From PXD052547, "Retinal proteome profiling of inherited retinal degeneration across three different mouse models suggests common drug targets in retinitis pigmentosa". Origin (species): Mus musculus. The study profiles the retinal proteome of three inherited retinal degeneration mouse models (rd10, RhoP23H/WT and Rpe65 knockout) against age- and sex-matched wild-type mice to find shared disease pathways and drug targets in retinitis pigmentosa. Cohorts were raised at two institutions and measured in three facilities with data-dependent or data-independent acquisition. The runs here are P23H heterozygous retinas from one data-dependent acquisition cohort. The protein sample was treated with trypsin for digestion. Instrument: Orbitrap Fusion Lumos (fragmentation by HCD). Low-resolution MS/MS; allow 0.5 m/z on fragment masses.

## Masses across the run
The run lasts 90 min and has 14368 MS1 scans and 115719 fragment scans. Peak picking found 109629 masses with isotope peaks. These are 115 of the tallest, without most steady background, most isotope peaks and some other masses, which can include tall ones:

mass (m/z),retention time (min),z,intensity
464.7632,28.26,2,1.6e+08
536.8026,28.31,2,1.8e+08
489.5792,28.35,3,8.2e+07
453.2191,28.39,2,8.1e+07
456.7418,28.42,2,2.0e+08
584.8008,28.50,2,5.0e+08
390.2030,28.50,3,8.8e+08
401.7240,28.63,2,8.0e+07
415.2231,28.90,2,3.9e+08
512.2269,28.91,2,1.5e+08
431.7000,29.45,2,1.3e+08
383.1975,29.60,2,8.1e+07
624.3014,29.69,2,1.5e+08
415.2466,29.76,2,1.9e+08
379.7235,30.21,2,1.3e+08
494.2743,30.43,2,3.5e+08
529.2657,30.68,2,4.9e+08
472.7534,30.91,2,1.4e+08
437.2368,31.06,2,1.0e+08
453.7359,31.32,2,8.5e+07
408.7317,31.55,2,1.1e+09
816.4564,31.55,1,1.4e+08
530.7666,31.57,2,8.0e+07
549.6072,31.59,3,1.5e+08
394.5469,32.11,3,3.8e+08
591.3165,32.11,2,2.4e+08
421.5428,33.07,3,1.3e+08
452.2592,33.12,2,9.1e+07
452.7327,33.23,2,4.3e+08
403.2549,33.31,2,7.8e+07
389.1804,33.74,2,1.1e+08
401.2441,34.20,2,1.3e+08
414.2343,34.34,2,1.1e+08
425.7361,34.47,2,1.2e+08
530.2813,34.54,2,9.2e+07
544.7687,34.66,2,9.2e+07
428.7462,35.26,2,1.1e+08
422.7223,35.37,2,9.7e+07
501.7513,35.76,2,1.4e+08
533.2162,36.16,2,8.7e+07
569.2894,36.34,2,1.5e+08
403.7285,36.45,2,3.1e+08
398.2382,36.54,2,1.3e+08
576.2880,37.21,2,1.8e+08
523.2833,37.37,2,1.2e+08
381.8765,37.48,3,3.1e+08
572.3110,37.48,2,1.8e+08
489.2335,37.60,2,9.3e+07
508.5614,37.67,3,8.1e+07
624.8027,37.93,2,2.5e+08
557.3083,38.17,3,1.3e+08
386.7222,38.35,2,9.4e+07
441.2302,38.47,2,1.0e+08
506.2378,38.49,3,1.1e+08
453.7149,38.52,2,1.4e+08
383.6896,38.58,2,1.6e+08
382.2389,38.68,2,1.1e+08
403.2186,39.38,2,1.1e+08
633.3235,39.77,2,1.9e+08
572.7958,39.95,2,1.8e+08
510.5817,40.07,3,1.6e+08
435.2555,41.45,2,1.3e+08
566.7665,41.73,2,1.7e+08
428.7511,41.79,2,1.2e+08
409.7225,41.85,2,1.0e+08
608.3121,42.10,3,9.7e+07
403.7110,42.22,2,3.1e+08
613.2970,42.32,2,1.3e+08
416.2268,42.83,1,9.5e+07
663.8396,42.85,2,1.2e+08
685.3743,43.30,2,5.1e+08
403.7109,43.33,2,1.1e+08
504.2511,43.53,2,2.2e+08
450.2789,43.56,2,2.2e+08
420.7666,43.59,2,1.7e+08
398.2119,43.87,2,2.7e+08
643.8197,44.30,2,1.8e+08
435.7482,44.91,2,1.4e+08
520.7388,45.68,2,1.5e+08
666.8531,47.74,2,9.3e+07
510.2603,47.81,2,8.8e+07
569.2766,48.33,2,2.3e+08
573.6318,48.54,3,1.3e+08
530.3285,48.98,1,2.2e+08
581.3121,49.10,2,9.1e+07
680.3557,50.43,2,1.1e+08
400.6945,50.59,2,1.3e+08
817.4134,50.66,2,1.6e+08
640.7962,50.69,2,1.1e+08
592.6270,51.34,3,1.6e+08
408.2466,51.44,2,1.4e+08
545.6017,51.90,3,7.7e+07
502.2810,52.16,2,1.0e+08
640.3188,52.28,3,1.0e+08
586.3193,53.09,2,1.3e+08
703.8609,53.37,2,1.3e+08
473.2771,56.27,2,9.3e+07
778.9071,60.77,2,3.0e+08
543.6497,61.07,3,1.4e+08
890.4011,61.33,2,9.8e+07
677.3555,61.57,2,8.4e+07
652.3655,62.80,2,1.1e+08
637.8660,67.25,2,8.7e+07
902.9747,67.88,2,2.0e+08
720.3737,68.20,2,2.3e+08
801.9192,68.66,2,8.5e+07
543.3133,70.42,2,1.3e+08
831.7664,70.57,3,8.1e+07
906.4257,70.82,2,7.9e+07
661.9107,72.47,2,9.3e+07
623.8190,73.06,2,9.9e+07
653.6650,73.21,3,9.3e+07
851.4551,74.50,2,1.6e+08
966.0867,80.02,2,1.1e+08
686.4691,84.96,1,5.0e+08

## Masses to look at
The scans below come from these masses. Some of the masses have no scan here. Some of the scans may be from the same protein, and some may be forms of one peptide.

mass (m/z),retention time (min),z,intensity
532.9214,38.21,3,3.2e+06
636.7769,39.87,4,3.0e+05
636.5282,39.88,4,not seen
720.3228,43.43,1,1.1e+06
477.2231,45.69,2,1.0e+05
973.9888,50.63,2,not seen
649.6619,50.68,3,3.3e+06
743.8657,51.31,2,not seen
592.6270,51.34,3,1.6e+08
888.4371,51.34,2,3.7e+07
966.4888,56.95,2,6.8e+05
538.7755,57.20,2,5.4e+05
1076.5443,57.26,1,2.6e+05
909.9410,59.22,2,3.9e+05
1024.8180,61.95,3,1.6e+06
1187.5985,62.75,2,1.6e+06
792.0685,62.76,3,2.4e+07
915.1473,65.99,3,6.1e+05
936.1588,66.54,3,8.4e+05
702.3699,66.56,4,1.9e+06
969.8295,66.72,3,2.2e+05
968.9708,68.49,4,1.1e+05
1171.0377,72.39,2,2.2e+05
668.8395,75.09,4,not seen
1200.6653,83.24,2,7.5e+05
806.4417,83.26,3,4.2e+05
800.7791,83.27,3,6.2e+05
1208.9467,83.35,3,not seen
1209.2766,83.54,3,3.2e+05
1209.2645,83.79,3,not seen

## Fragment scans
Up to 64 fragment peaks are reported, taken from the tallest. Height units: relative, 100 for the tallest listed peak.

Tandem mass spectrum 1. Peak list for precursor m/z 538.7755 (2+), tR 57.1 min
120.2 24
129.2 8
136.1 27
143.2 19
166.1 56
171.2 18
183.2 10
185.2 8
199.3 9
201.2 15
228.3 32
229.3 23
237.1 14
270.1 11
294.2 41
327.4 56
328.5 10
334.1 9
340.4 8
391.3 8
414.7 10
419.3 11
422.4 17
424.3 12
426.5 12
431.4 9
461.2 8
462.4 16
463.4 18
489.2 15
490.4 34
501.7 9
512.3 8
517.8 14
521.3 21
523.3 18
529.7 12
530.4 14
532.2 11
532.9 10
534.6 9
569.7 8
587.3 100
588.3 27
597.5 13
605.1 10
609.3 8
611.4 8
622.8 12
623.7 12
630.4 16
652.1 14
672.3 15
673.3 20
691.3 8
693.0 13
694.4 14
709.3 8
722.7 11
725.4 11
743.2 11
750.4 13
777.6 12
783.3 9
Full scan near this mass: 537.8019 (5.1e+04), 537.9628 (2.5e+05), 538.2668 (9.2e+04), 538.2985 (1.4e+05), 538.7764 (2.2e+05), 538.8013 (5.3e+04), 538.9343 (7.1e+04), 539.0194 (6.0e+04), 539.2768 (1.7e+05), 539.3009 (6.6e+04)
Explained peaks:
mz,ion
166.1,y1
237.1,y2
294.2,y3
587.3,y6
750.4,y7
228.3,b2
327.4,b3
462.4,a4
490.4,y5 or b4
136.1,Y immonium
588.3,y6 M+1
Leading candidate: VQVYPPVGAM(ox)
Assignment confidence: confident
Source protein: S-arrestin (Sag, P20443)

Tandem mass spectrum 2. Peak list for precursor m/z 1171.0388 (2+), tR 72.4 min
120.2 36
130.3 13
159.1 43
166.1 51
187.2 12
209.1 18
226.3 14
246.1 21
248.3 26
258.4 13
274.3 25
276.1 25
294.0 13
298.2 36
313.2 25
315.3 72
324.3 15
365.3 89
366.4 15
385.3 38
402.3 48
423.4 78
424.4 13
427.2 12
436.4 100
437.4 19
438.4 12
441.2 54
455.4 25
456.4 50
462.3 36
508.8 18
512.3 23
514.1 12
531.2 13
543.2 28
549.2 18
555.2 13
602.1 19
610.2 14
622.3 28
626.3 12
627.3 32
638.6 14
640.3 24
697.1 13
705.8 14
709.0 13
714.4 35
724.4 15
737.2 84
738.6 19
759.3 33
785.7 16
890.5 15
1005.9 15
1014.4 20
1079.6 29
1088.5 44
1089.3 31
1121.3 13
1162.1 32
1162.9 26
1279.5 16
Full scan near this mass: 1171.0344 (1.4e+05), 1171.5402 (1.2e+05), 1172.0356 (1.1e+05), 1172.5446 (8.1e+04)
Explained peaks:
mz,ion
166.1,y1
313.2,y2
441.2,y3
627.3,y4
714.4,y5
365.3,b3
436.4,b4
759.3,b7
890.5,b8
1088.5,b20++
610.2,y4-NH3
1162.1,precursor-H2O++
120.2,F immonium
159.1,W immonium
366.4,b3 M+1
437.4,b4 M+1
Leading candidate: VQHAPPEMGPQPSAEASWQFF
Assignment confidence: confident
Source protein: S-arrestin (Sag, P20443)

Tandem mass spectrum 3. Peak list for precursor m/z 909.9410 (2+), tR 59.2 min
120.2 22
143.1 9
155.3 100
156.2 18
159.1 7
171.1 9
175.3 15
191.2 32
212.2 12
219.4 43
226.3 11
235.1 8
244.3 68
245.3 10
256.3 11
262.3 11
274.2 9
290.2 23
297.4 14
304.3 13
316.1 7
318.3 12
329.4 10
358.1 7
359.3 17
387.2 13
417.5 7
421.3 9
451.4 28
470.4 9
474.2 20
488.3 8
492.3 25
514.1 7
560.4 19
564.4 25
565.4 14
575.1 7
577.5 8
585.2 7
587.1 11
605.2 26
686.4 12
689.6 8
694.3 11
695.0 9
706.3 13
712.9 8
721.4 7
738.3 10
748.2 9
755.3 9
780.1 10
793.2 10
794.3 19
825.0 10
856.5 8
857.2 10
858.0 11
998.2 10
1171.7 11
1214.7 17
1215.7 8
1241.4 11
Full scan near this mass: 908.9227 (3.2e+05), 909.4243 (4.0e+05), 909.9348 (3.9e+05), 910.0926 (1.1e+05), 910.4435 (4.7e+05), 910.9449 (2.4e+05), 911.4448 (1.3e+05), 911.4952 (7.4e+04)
Explained peaks:
mz,ion
244.3,y2
1214.7,y10
219.4,b2
290.2,b3
492.3,b5
605.2,b6
706.3,b7
226.3,y2-H2O
359.3,b4-H2O
474.2,b5-H2O
191.2,a2
262.3,a3
120.2,F immonium
1215.7,y10 M+1
Leading candidate: AFASDITDPEEDK(carb)IPK
Assignment confidence: fairly confident
Source protein: S-arrestin (Sag, P20443)

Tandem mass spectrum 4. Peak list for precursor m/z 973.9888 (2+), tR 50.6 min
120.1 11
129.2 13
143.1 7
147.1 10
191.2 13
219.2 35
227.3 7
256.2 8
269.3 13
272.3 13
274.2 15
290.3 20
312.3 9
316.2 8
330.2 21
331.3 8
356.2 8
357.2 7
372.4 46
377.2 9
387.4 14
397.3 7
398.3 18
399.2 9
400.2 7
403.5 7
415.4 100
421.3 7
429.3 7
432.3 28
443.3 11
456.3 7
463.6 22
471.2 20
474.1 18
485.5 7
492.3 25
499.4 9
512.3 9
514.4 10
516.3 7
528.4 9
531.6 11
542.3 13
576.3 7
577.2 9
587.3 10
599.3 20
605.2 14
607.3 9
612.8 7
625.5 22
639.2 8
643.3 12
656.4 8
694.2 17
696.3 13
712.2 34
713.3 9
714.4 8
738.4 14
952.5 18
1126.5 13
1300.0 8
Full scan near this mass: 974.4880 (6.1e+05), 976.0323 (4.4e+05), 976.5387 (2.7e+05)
Against scan 3, this peptide measures about 128.10 Da heavier. Shared peaks include that scan's b2, b3, b5 and b6.
Explained peaks:
mz,ion
147.1,y1
415.4,y3
528.4,y4
219.2,b2
290.3,b3
377.2,b4
492.3,b5
605.2,b6
129.2,y1-H2O
397.3,y3-H2O
398.3,y3-NH3
272.3,b3-H2O
191.2,a2
120.1,F immonium
Leading candidate: AFASDITDPEEDKIPK(carb)K
Assignment confidence: fairly confident
Source protein: S-arrestin (Sag, P20443)

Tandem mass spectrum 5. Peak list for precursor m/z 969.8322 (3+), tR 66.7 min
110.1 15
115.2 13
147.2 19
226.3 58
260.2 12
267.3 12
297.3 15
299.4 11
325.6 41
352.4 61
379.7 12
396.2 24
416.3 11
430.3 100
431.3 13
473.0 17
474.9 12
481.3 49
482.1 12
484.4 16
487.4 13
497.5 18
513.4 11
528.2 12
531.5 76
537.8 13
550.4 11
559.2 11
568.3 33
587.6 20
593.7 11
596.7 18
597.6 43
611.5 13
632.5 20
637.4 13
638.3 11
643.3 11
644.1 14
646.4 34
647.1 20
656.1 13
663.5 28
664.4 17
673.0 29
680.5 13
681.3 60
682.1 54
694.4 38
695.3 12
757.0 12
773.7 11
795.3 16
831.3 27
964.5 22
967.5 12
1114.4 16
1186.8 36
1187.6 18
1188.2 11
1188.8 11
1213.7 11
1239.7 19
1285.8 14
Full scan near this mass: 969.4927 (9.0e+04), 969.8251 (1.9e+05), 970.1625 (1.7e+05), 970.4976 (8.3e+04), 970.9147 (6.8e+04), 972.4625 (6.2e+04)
Explained peaks:
mz,ion
147.2,y1
430.3,y4
531.5,y5
694.4,y6
831.3,y7
416.3,y7++
473.0,y8++
1186.8,y10
1285.8,y11
1213.7,y22++
352.4,b3
481.3,b4
568.3,b5
795.3,b7
967.5,b9
484.4,b9++
646.4,b12++
1188.8,b21++
513.4,y5-H2O
673.0,b13-H2O++
681.3,b6 or y18+++
110.1,H immonium
431.3,y4 M+1
482.1,b4 M+1
695.3,y6 M+1
1187.6,y10 M+1
Leading candidate: VDHESLNATPQVAMQVLEIHYTPSVK with an M+1 precursor
Assignment confidence: fairly confident
Source protein: Cell adhesion molecule 2 (Cadm2, Q8BLQ9)

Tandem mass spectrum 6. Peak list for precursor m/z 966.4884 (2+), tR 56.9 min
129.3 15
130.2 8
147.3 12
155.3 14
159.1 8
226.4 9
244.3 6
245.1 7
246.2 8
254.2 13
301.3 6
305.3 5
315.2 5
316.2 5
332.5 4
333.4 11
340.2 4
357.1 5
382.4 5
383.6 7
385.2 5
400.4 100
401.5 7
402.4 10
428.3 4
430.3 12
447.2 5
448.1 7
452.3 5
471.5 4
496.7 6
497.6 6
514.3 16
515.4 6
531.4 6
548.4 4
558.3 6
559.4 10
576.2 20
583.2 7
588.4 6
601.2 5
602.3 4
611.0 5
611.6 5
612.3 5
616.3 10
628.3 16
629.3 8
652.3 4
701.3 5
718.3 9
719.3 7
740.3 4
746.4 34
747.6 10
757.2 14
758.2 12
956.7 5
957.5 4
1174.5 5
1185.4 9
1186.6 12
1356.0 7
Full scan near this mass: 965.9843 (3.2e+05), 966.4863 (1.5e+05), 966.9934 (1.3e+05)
Explained peaks:
mz,ion
246.2,y2
333.4,y3
576.2,y6
746.4,y8
588.4,y12++
652.3,y13++
159.1,b2
629.3,b6
1186.6,b11
315.2,y3-H2O
316.2,y3-NH3
558.3,y6-H2O
616.3,y7-NH3
612.3,b6-NH3
740.3,b7-NH3
747.6,y8 M+1
Leading candidate: SATLQQQISNDLGAATSAR
Assignment confidence: fairly confident
Source protein: Keratin, type I cytoskeletal 28 (Krt28, A6BLY7) (or a close relative), a common contaminant

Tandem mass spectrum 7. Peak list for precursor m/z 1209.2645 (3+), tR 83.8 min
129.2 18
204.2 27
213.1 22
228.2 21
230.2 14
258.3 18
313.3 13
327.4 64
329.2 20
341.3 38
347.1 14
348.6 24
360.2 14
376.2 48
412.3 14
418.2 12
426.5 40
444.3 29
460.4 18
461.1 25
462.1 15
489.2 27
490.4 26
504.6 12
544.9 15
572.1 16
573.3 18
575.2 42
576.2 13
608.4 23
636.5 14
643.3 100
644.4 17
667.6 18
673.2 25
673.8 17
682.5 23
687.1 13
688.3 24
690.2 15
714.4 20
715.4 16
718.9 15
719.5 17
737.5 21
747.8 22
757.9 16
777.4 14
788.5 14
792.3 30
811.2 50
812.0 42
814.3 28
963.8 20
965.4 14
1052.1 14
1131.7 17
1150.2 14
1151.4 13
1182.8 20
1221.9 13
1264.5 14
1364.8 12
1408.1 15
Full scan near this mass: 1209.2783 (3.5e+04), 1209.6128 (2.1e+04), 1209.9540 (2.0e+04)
Explained peaks:
mz,ion
204.2,y2
418.2,y4
643.3,y6
714.4,y7
811.2,y8
1182.8,y21++
792.3,b7
575.2,b10++
682.5,b12++
1221.9,b21++
1408.1,b24++
129.2,y1-H2O
644.4,y6 M+1
Leading candidate: KLGDNTYPFLLTFPDYLPC(cam)SVMLQ(deam)PAPQDVGK
Assignment confidence: tentative
Close rivals: KLGDN(deam)TYPFLLTFPDYLPC(cam)SVMLQPAPQDVGK (doubtful); KLGDNTYPFLLTFPDYLPC(cam)SVMLQPAPQDVGK with an M+1 precursor (doubtful)
Source protein: S-arrestin (Sag, P20443), if the peptide is right

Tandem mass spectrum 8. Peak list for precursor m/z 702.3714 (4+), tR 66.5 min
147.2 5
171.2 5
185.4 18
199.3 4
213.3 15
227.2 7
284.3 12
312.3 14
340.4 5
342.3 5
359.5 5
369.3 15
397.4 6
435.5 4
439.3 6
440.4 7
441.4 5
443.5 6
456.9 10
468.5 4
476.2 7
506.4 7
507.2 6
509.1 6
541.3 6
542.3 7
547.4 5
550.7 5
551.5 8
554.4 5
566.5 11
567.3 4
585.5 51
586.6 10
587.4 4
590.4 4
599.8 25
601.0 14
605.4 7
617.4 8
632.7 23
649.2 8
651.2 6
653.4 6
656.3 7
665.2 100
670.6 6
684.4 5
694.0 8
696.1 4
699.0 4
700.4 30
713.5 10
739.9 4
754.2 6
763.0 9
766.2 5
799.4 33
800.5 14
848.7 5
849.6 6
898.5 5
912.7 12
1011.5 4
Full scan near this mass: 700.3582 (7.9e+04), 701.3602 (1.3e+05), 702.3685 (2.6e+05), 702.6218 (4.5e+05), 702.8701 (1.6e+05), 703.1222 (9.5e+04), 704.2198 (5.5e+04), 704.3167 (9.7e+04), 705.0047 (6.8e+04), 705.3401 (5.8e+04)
Explained peaks:
mz,ion
147.2,y1
585.5,y5
700.4,y6
799.4,y7
912.7,y8
456.9,y8++
739.9,y14++
649.2,b5
665.2,b11++
713.5,b12++
763.0,b13++
566.5,b15+++
898.5,b16++
632.7,b17+++ or y12-H2O++
586.6,y5 M+1
800.5,y7 M+1
Leading candidate: RDYVDHVSQVEPVDGVVLVDPELVK
Assignment confidence: confident
Source protein: S-arrestin (Sag, P20443)

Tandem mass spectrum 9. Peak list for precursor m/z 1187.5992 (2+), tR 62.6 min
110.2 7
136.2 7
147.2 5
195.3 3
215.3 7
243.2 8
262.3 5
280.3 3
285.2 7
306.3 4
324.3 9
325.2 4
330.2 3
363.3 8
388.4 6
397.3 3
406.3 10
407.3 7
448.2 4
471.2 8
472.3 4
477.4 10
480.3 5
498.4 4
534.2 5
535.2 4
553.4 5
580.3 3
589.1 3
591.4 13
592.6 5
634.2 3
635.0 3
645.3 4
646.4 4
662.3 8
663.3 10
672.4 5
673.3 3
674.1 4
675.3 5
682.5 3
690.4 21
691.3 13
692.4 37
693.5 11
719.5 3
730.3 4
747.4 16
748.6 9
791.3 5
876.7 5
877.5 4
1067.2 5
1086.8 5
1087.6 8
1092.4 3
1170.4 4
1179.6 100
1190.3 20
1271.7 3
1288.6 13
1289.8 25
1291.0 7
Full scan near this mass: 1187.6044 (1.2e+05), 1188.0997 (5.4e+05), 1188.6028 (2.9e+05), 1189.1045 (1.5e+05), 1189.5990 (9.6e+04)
Explained peaks:
mz,ion
147.2,y1
262.3,y2
363.3,y3
477.4,y4
591.4,y5
692.4,y6
1288.6,y12
243.2,b2
406.3,b3
553.4,b4
690.4,b5
747.4,b6
1086.8,b9
675.3,y6-NH3
1271.7,y12-NH3
388.4,b3-H2O
672.4,b5-H2O
215.3,a2
719.5,a6
110.2,H immonium
136.2,Y immonium
693.5,y6 M+1
Leading candidate: EIYFHGEPIPVTVTVTNNTDK
Assignment confidence: confident
Source protein: S-arrestin (Sag, P20443)

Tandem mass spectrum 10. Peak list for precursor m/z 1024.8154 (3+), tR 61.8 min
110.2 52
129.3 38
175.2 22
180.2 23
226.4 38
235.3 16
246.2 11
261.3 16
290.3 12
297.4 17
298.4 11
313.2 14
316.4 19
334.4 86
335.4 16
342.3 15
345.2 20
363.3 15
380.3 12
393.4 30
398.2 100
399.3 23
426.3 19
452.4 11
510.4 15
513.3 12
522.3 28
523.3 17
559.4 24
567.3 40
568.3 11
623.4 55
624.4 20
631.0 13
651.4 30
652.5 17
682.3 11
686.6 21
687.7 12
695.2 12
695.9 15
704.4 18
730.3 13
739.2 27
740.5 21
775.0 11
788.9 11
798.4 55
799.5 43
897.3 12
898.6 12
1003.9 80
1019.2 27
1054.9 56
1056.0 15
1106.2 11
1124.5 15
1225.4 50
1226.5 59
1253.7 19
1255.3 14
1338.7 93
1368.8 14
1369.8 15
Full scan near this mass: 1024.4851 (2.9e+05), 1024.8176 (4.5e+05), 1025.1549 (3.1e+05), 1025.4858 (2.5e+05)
Explained peaks:
mz,ion
175.2,y1
246.2,y2
393.4,y3
522.3,y4
651.4,y5
1253.7,y10
1368.8,y11
1054.9,y18++
1225.4,y21++
398.2,b3
567.3,b10++
695.9,b12++
739.2,b13++
788.9,b14++
380.3,b3-H2O
704.4,b6-NH3
798.4,y6 or y13++
1019.2,precursor-H2O+++
110.2,H immonium
399.3,b3 M+1
652.5,y5 M+1
1369.8,y11 M+1
Leading candidate: LM(ox)HPQ(deam)PEDPAKESVQDENLVFEEFAR
Assignment confidence: doubtful
Close rivals: LM(ox)HPQPEDPAKESVQDENLVFEEFAR with an M+1 precursor (doubtful); LM(ox)HPQPEDPAKESVQ(deam)DENLVFEEFAR (doubtful)
Source protein: S-arrestin (Sag, P20443), if the peptide is right

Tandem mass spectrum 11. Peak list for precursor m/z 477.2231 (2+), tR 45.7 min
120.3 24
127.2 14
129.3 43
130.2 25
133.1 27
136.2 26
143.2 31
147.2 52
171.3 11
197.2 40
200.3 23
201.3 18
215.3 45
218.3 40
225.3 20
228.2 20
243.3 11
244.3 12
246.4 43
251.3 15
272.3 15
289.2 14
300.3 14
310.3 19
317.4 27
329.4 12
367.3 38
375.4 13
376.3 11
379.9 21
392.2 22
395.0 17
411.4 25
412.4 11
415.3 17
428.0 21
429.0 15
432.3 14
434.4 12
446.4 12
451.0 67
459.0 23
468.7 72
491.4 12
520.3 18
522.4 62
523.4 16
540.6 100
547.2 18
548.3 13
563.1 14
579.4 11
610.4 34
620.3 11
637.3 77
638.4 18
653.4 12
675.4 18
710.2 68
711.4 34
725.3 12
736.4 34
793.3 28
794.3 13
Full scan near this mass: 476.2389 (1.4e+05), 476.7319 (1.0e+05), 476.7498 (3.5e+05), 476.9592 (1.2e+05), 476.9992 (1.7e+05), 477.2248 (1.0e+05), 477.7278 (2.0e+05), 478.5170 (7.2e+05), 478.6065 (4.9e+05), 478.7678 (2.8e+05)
Explained peaks:
mz,ion
147.2,y1
246.4,y2
375.4,y3
522.4,y4
637.3,y5
736.4,y6
793.3,y7
218.3,b2
317.4,b3
432.3,b4
579.4,b5
129.3,y1-H2O
228.2,y2-H2O
133.1,a1
289.2,a3
468.7,precursor-H2O++
120.3,F immonium
523.4,y4 M+1
638.4,y5 M+1
794.3,y7 M+1
Leading candidate: C(cam)GVDFEVK
Assignment confidence: confident
Source protein: S-arrestin (Sag, P20443) (or a close relative)

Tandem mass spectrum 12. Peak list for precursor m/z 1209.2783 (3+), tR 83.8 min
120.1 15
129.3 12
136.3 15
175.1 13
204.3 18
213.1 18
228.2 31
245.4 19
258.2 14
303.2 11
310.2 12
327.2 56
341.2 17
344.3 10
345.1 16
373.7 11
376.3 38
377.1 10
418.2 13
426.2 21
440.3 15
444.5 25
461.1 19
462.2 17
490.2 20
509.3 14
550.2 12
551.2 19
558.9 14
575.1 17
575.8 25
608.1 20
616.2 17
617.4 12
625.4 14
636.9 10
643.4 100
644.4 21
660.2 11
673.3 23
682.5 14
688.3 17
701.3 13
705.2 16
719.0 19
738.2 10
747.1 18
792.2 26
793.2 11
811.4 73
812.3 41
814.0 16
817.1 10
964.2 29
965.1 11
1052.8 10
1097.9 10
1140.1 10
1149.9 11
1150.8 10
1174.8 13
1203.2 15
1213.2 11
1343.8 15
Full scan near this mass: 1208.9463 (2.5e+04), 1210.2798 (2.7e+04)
Explained peaks:
mz,ion
204.3,y2
303.2,y3
418.2,y4
643.4,y6
811.4,y8
814.0,y15++
792.2,b7
682.5,b12++
1343.8,b23++
625.4,y6-H2O
1203.2,precursor-H2O+++
120.1,F immonium
136.3,Y immonium
644.4,y6 M+1
793.2,b7 M+1
812.3,y8 M+1
Leading candidate: KLGDNTYPFLLTFPDYLPC(cam)SVMLQPAPQDVGK with an M+1 precursor
Assignment confidence: fairly confident
Source protein: S-arrestin (Sag, P20443)

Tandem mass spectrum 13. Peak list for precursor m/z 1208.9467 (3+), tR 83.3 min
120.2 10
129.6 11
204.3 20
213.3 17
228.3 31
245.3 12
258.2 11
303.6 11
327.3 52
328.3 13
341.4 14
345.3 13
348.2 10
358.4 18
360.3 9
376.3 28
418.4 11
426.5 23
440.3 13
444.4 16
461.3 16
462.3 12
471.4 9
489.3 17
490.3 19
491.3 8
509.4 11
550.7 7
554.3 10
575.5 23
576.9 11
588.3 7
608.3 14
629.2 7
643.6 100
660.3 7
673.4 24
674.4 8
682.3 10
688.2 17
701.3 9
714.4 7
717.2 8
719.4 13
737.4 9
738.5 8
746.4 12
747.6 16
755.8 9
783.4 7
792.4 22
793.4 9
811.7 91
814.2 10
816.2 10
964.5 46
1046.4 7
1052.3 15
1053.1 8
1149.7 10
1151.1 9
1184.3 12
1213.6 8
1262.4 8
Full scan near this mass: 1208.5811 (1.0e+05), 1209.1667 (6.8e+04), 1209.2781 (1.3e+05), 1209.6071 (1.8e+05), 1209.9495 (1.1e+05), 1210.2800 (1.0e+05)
Explained peaks:
mz,ion
204.3,y2
418.4,y4
643.6,y6
714.4,y7
811.7,y8
814.2,y15++
629.2,b6
792.4,b7
1149.7,b10
575.5,b10++
120.2,F immonium
793.4,b7 M+1
Leading candidate: KLGDNTYPFLLTFPDYLPC(cam)SVMLQPAPQDVGK
Assignment confidence: fairly confident
Source protein: S-arrestin (Sag, P20443)

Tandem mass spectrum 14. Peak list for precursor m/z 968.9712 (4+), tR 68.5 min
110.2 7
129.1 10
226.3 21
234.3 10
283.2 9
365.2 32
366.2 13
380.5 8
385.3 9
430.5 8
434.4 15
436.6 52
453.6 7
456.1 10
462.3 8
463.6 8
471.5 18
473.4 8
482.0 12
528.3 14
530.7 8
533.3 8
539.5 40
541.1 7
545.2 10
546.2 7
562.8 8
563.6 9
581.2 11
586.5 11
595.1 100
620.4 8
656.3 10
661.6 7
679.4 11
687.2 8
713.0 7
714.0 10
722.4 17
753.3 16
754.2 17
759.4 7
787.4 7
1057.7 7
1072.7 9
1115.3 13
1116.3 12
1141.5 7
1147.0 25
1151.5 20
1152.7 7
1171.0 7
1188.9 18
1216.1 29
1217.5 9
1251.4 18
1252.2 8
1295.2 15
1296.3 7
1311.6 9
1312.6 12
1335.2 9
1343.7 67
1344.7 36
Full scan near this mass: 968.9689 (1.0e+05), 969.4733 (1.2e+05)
Compared with scan 2, the neutral mass is about 1531.79 Da heavier. Recurring here: that scan's b3, b4 and b7.
Explained peaks:
mz,ion
234.3,y2
434.4,y4
620.4,y6
1057.7,y10
1151.5,y20++
1216.1,y21++
1251.4,y22++
1147.0,y31+++
365.2,b3
436.6,b4
759.4,b7
380.5,b7++
1188.9,b11
595.1,b11++
687.2,b13++
722.4,b14++
533.3,y5 or b5
110.2,H immonium
Leading candidate: VQHAPPEM(ox)GPQPSAEASWQFFM(ox)SDKPLNLSVSLSK
Assignment confidence: confident
Source protein: S-arrestin (Sag, P20443)

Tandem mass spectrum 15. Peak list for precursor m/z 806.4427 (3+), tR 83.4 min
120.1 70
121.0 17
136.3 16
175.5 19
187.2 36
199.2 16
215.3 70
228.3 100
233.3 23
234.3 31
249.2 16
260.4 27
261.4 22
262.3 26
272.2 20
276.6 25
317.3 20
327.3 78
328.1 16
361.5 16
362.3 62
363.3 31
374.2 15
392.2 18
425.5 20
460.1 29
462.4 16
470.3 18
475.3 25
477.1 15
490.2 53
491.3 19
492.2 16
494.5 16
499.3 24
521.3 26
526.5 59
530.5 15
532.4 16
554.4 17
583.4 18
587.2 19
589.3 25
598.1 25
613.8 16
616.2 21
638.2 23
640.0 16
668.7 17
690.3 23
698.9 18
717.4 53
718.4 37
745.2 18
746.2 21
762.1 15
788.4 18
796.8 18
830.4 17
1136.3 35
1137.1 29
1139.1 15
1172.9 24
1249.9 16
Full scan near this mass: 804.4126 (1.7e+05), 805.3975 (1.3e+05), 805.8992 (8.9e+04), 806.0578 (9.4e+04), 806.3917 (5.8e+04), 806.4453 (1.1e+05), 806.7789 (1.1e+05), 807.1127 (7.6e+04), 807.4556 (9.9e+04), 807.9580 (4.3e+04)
Explained peaks:
mz,ion
260.4,y2
187.2,y3++
460.1,y4
589.3,y5
717.4,y6
830.4,y7
530.5,y9++
1172.9,y10
228.3,b2
327.3,b3
490.2,b4
587.2,b5
136.3,Y immonium
491.3,b4 M+1
Leading candidate: VQVYPPVGAM(ox)SVLTQLQESLLK with an M+1 precursor
Assignment confidence: fairly confident
Source protein: S-arrestin (Sag, P20443)

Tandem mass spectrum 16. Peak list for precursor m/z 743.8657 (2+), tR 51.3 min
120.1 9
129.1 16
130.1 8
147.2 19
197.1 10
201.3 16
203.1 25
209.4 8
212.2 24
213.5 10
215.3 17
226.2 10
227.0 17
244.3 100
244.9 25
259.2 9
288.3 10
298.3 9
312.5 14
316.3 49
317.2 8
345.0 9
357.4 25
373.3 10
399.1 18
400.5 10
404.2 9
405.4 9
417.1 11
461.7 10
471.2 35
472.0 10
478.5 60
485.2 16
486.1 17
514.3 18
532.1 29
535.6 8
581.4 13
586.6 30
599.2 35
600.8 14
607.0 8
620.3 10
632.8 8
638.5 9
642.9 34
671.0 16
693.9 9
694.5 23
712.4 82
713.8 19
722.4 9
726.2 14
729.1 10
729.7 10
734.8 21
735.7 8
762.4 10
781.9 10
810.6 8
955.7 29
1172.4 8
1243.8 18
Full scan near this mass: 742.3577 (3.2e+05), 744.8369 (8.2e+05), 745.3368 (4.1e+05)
Explained peaks:
mz,ion
147.2,y1
244.3,y2
357.4,y3
955.7,y8
478.5,y8++
586.6,y10++
642.9,y11++
203.1,b2
316.3,b3
1243.8,b11
671.0,b12++
129.1,y1-H2O
226.2,y2-H2O
298.3,b3-H2O
514.3,b5-H2O
288.3,a3
Leading candidate: SDITDPEEDKIPK
Assignment confidence: confident
Source protein: S-arrestin (Sag, P20443)

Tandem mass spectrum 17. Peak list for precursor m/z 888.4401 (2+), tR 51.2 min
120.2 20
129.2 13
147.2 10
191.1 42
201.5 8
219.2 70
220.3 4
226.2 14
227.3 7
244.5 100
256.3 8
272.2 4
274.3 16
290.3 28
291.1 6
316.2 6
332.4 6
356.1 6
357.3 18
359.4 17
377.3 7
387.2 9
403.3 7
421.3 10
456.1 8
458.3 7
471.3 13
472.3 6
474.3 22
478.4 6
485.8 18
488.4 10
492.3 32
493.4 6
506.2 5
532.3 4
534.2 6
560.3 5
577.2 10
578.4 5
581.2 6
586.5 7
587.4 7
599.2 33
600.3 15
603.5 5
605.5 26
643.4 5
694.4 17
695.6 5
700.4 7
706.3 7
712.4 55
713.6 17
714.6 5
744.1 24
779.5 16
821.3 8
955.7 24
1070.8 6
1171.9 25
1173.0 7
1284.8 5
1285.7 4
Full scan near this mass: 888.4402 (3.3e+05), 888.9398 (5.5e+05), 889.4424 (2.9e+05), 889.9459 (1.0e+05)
Compared with scan 3, the neutral mass is about 43.00 Da lighter. Shared peaks include scan 3's b2, b3, b5, b6, b7 and y2. Moved by the same mass: that scan's y10 to 1171.9.
Explained peaks:
mz,ion
147.2,y1
244.5,y2
357.3,y3
485.8,y4
955.7,y8
478.4,y8++
1070.8,y9
1171.9,y10
586.5,y10++
1284.8,y11
700.4,y12++
744.1,y13++
779.5,y14++
219.2,b2
290.3,b3
377.3,b4
492.3,b5
605.5,b6
706.3,b7
821.3,b8
129.2,y1-H2O
226.2,y2-H2O
272.2,b3-H2O
359.4,b4-H2O
474.3,b5-H2O
587.4,b6-H2O
191.1,a2
120.2,F immonium
493.4,b5 M+1
1173.0,y10 M+1
1285.7,y11 M+1
Leading candidate: AFASDITDPEEDKIPK
Assignment confidence: confident
Source protein: S-arrestin (Sag, P20443)

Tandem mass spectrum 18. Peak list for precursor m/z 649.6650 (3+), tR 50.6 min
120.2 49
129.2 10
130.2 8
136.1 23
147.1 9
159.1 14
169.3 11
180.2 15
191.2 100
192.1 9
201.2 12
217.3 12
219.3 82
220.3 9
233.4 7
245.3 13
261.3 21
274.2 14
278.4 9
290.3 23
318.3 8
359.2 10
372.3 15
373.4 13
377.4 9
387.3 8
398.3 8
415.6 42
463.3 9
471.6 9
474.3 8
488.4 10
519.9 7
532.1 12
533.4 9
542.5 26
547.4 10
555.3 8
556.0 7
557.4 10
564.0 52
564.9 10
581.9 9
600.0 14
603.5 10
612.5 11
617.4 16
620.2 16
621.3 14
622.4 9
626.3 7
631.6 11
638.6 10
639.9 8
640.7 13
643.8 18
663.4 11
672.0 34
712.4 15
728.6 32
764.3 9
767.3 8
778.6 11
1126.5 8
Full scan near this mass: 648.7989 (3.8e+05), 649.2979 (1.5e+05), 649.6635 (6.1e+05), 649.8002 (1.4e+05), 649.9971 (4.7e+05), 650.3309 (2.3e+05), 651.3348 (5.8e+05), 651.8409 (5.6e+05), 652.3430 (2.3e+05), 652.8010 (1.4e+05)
Same neutral mass as scan 4, in a different charge state and at about the same time. The peaks in common include scan 4's b2, b3, b4, y1 and y3.
Explained peaks:
mz,ion
147.1,y1
318.3,y2
415.6,y3
564.0,y9++
672.0,y11++
728.6,y12++
626.3,y16+++
219.3,b2
290.3,b3
377.4,b4
767.3,b14++
129.2,y1-H2O
638.6,y5-H2O
201.2,b2-H2O
474.3,b5-H2O
191.2,a2
120.2,F immonium
Leading candidate: AFASDITDPEEDKIPK(carb)K
Assignment confidence: leaning
Close rivals: AFASDITDPEEDK(carb)IPKK (doubtful)
The doubt is over which residue is modified.
Source protein: S-arrestin (Sag, P20443)

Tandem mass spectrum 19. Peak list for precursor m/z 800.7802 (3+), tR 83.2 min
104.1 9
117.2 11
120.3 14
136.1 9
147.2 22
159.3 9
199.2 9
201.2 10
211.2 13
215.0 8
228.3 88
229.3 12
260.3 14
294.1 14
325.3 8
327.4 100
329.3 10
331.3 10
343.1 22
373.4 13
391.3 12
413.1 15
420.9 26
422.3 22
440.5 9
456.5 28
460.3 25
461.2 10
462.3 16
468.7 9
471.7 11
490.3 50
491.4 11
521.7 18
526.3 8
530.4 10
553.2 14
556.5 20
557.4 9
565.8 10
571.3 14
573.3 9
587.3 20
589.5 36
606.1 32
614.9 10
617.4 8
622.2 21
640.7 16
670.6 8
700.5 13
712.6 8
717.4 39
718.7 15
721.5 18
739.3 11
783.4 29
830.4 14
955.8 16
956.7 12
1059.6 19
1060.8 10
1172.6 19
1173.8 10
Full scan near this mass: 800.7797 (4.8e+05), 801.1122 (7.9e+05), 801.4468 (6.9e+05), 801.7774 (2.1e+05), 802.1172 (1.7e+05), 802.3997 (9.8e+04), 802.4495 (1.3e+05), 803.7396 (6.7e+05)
Explained peaks:
mz,ion
147.2,y1
260.3,y2
373.4,y3
460.3,y4
589.5,y5
717.4,y6
830.4,y7
1059.6,y9
530.4,y9++
1172.6,y10
228.3,b2
327.4,b3
490.3,b4
587.3,b5
783.4,b7
614.9,b12++
571.3,y5-H2O
700.5,y6-NH3
556.5,b11-H2O++
606.1,b12-H2O++
104.1,M immonium
136.1,Y immonium
461.2,y4 M+1
491.4,b4 M+1
1173.8,y10 M+1
Leading candidate: VQVYPPVGAMSVLTQLQESLLK
Assignment confidence: confident
Source protein: S-arrestin (Sag, P20443)

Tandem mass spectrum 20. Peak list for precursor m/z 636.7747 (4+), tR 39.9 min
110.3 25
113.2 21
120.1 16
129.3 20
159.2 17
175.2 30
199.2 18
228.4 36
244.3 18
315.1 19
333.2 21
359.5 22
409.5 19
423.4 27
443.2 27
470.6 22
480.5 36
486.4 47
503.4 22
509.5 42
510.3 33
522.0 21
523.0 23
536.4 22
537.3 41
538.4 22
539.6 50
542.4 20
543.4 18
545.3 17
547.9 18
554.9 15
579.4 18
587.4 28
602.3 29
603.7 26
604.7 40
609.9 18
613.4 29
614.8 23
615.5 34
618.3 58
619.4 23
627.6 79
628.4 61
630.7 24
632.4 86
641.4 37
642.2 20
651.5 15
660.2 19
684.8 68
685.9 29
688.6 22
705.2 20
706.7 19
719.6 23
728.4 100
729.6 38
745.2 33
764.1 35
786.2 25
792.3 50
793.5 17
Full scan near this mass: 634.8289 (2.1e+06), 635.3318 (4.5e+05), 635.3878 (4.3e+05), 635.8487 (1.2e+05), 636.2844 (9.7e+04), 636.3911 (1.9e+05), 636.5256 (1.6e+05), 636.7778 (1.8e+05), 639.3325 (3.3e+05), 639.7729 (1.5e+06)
Explained peaks:
mz,ion
175.2,y1
443.2,y3
542.4,y4
641.4,y11++
684.8,y12++
728.4,y13++
764.1,y14++
423.4,b10++
579.4,b14-H2O++
509.5,b12++ or y14+++
660.2,b7 or b16++
120.1,F immonium
Leading candidate: GMGGHGYGGAGDASSGFHGGHFVHMR with an M+1 precursor
Assignment confidence: fairly confident
Source protein: Heterogeneous nuclear ribonucleoprotein H3 (Hnrnph3, D3Z3N4)

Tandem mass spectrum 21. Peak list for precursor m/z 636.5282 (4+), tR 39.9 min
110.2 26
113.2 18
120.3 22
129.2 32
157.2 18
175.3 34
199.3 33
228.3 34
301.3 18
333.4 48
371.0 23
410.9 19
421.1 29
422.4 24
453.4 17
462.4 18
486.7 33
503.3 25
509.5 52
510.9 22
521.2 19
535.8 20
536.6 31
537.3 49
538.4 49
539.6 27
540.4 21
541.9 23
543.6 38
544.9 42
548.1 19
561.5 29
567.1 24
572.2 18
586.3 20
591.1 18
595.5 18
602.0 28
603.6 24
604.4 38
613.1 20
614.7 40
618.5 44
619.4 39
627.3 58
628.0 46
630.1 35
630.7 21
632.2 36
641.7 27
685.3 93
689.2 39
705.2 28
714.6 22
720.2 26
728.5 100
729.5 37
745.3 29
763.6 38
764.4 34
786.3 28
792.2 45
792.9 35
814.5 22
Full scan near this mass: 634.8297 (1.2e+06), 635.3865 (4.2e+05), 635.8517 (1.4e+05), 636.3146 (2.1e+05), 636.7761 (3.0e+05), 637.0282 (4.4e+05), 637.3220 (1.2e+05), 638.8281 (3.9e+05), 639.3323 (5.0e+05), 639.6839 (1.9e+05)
Explained peaks:
mz,ion
175.3,y1
689.2,y5
728.5,y13++
567.1,y16+++
544.9,b13++
157.2,y1-H2O
613.1,y10++ or b21-H2O+++
110.2,H immonium
120.3,F immonium
Leading candidate: GMGGHGYGGAGDASSGFHGGHFVHMR
Assignment confidence: fairly confident
Source protein: Heterogeneous nuclear ribonucleoprotein H3 (Hnrnph3, D3Z3N4)

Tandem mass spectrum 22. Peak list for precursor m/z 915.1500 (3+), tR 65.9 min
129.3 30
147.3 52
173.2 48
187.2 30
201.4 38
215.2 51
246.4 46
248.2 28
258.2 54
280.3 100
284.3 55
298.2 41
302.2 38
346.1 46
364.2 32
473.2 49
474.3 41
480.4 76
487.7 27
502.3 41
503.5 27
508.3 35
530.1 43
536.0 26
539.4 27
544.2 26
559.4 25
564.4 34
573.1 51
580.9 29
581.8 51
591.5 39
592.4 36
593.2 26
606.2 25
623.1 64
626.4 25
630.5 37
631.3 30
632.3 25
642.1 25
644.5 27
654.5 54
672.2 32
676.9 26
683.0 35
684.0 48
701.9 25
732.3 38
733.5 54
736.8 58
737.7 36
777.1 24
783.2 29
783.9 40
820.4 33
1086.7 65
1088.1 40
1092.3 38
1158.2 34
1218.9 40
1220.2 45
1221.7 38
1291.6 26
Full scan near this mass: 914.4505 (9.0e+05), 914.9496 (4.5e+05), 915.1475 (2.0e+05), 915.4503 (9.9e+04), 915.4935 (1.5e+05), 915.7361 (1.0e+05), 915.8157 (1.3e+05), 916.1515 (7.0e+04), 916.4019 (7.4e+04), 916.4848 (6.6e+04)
Explained peaks:
mz,ion
147.3,y1
246.4,y2
580.9,y10++
346.1,b5++
487.7,b8++
1086.7,b9
544.2,b9++
642.1,b11++
129.3,y1-H2O
215.2,a2
Leading candidate: EIYFHGEPIPVTVTVTNNTDK(carb)VVK
Assignment confidence: leaning
Close rivals: EIYFHGEPIPVTVTVTNNTDKVVK(carb) (doubtful)
The doubt is over which residue is modified.
Source protein: S-arrestin (Sag, P20443)

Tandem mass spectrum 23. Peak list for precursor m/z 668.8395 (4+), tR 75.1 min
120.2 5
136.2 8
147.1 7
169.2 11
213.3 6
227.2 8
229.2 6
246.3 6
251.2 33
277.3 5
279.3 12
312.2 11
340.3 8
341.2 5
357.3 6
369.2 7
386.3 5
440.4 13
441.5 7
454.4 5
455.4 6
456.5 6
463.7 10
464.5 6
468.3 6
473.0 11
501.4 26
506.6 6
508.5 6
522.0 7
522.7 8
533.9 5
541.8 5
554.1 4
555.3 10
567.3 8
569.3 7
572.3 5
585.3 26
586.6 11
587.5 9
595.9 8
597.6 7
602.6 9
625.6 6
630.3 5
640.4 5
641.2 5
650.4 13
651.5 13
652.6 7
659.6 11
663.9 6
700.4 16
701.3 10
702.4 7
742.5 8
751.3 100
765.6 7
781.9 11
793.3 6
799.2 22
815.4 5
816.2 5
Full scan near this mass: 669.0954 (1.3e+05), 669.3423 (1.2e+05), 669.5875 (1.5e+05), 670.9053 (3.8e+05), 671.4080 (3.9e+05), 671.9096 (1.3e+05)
Against scan 8, this peptide measures about 134.13 Da lighter. Shared peaks include scan 8's y1, y5 and y6.
Explained peaks:
mz,ion
147.1,y1
246.3,y2
585.3,y5
700.4,y6
751.3,y14++
815.4,y15++
279.3,b2
630.3,b5
816.2,b7
473.0,b8++
522.7,b9++
781.9,b14++
567.3,y5-H2O
251.2,a2
136.2,Y immonium
Leading candidate: DYVDHVSQVEPVDGVVLVDPELVK, carrying a sodium ion in place of a proton (+21.982 Da) at an undetermined site
Assignment confidence: fairly confident
Source protein: S-arrestin (Sag, P20443)

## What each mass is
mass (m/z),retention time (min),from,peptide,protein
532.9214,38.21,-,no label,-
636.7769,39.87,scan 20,GMGGHGYGGAGDASSGFHGGHFVHMR with an M+1 precursor,Hnrnph3
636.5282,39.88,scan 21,GMGGHGYGGAGDASSGFHGGHFVHMR,Hnrnph3
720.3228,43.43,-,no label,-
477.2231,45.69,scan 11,C(cam)GVDFEVK,Sag (or a close relative)
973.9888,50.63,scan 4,AFASDITDPEEDKIPK(carb)K,Sag
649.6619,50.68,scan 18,AFASDITDPEEDKIPK(carb)K (site uncertain),Sag
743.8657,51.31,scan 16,SDITDPEEDKIPK,Sag
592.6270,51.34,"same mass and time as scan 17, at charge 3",AFASDITDPEEDKIPK,Sag
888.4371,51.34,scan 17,AFASDITDPEEDKIPK,Sag
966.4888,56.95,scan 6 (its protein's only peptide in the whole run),SATLQQQISNDLGAATSAR,"Krt28 (or a close relative), a contaminant (rests on one peptide)"
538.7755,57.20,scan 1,VQVYPPVGAM(ox),Sag
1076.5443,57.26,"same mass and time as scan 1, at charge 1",VQVYPPVGAM(ox),Sag
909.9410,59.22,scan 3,AFASDITDPEEDK(carb)IPK,Sag
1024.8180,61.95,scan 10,LM(ox)HPQ(deam)PEDPAKESVQDENLVFEEFAR (only a guess),"Sag, if the peptide is right"
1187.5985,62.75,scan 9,EIYFHGEPIPVTVTVTNNTDK,Sag
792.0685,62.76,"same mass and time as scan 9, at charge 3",EIYFHGEPIPVTVTVTNNTDK,Sag
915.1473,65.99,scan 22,EIYFHGEPIPVTVTVTNNTDK(carb)VVK (site uncertain),Sag
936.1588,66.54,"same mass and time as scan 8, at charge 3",RDYVDHVSQVEPVDGVVLVDPELVK,Sag
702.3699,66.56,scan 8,RDYVDHVSQVEPVDGVVLVDPELVK,Sag
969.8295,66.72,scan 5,VDHESLNATPQVAMQVLEIHYTPSVK with an M+1 precursor,Cadm2
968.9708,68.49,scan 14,VQHAPPEM(ox)GPQPSAEASWQFFM(ox)SDKPLNLSVSLSK,Sag
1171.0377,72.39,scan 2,VQHAPPEMGPQPSAEASWQFF,Sag
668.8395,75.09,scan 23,"DYVDHVSQVEPVDGVVLVDPELVK and a sodium ion in place of a proton (+21.982 Da), position not fixed by the fragments",Sag
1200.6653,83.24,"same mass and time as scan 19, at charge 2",VQVYPPVGAMSVLTQLQESLLK,Sag
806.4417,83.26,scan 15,VQVYPPVGAM(ox)SVLTQLQESLLK with an M+1 precursor,Sag
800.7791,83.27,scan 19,VQVYPPVGAMSVLTQLQESLLK,Sag
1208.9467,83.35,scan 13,KLGDNTYPFLLTFPDYLPC(cam)SVMLQPAPQDVGK,Sag
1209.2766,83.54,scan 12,KLGDNTYPFLLTFPDYLPC(cam)SVMLQPAPQDVGK with an M+1 precursor,Sag
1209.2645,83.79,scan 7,KLGDNTYPFLLTFPDYLPC(cam)SVMLQ(deam)PAPQDVGK (only a guess),"Sag, if the peptide is right"

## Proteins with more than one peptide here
- Scans 1, 2, 3, 4, 8, 9, 11, 12, 13, 14, 15, 16, 17, 18, 19, 22 and 23: 13 peptides of S-arrestin (Sag, P20443). These scans cover residues 30-54, 89-142, 144-168 and 178-236 of its 403 residues. 1 of the peptides could also come from a close relative. Scans 7 and 10 may belong here too.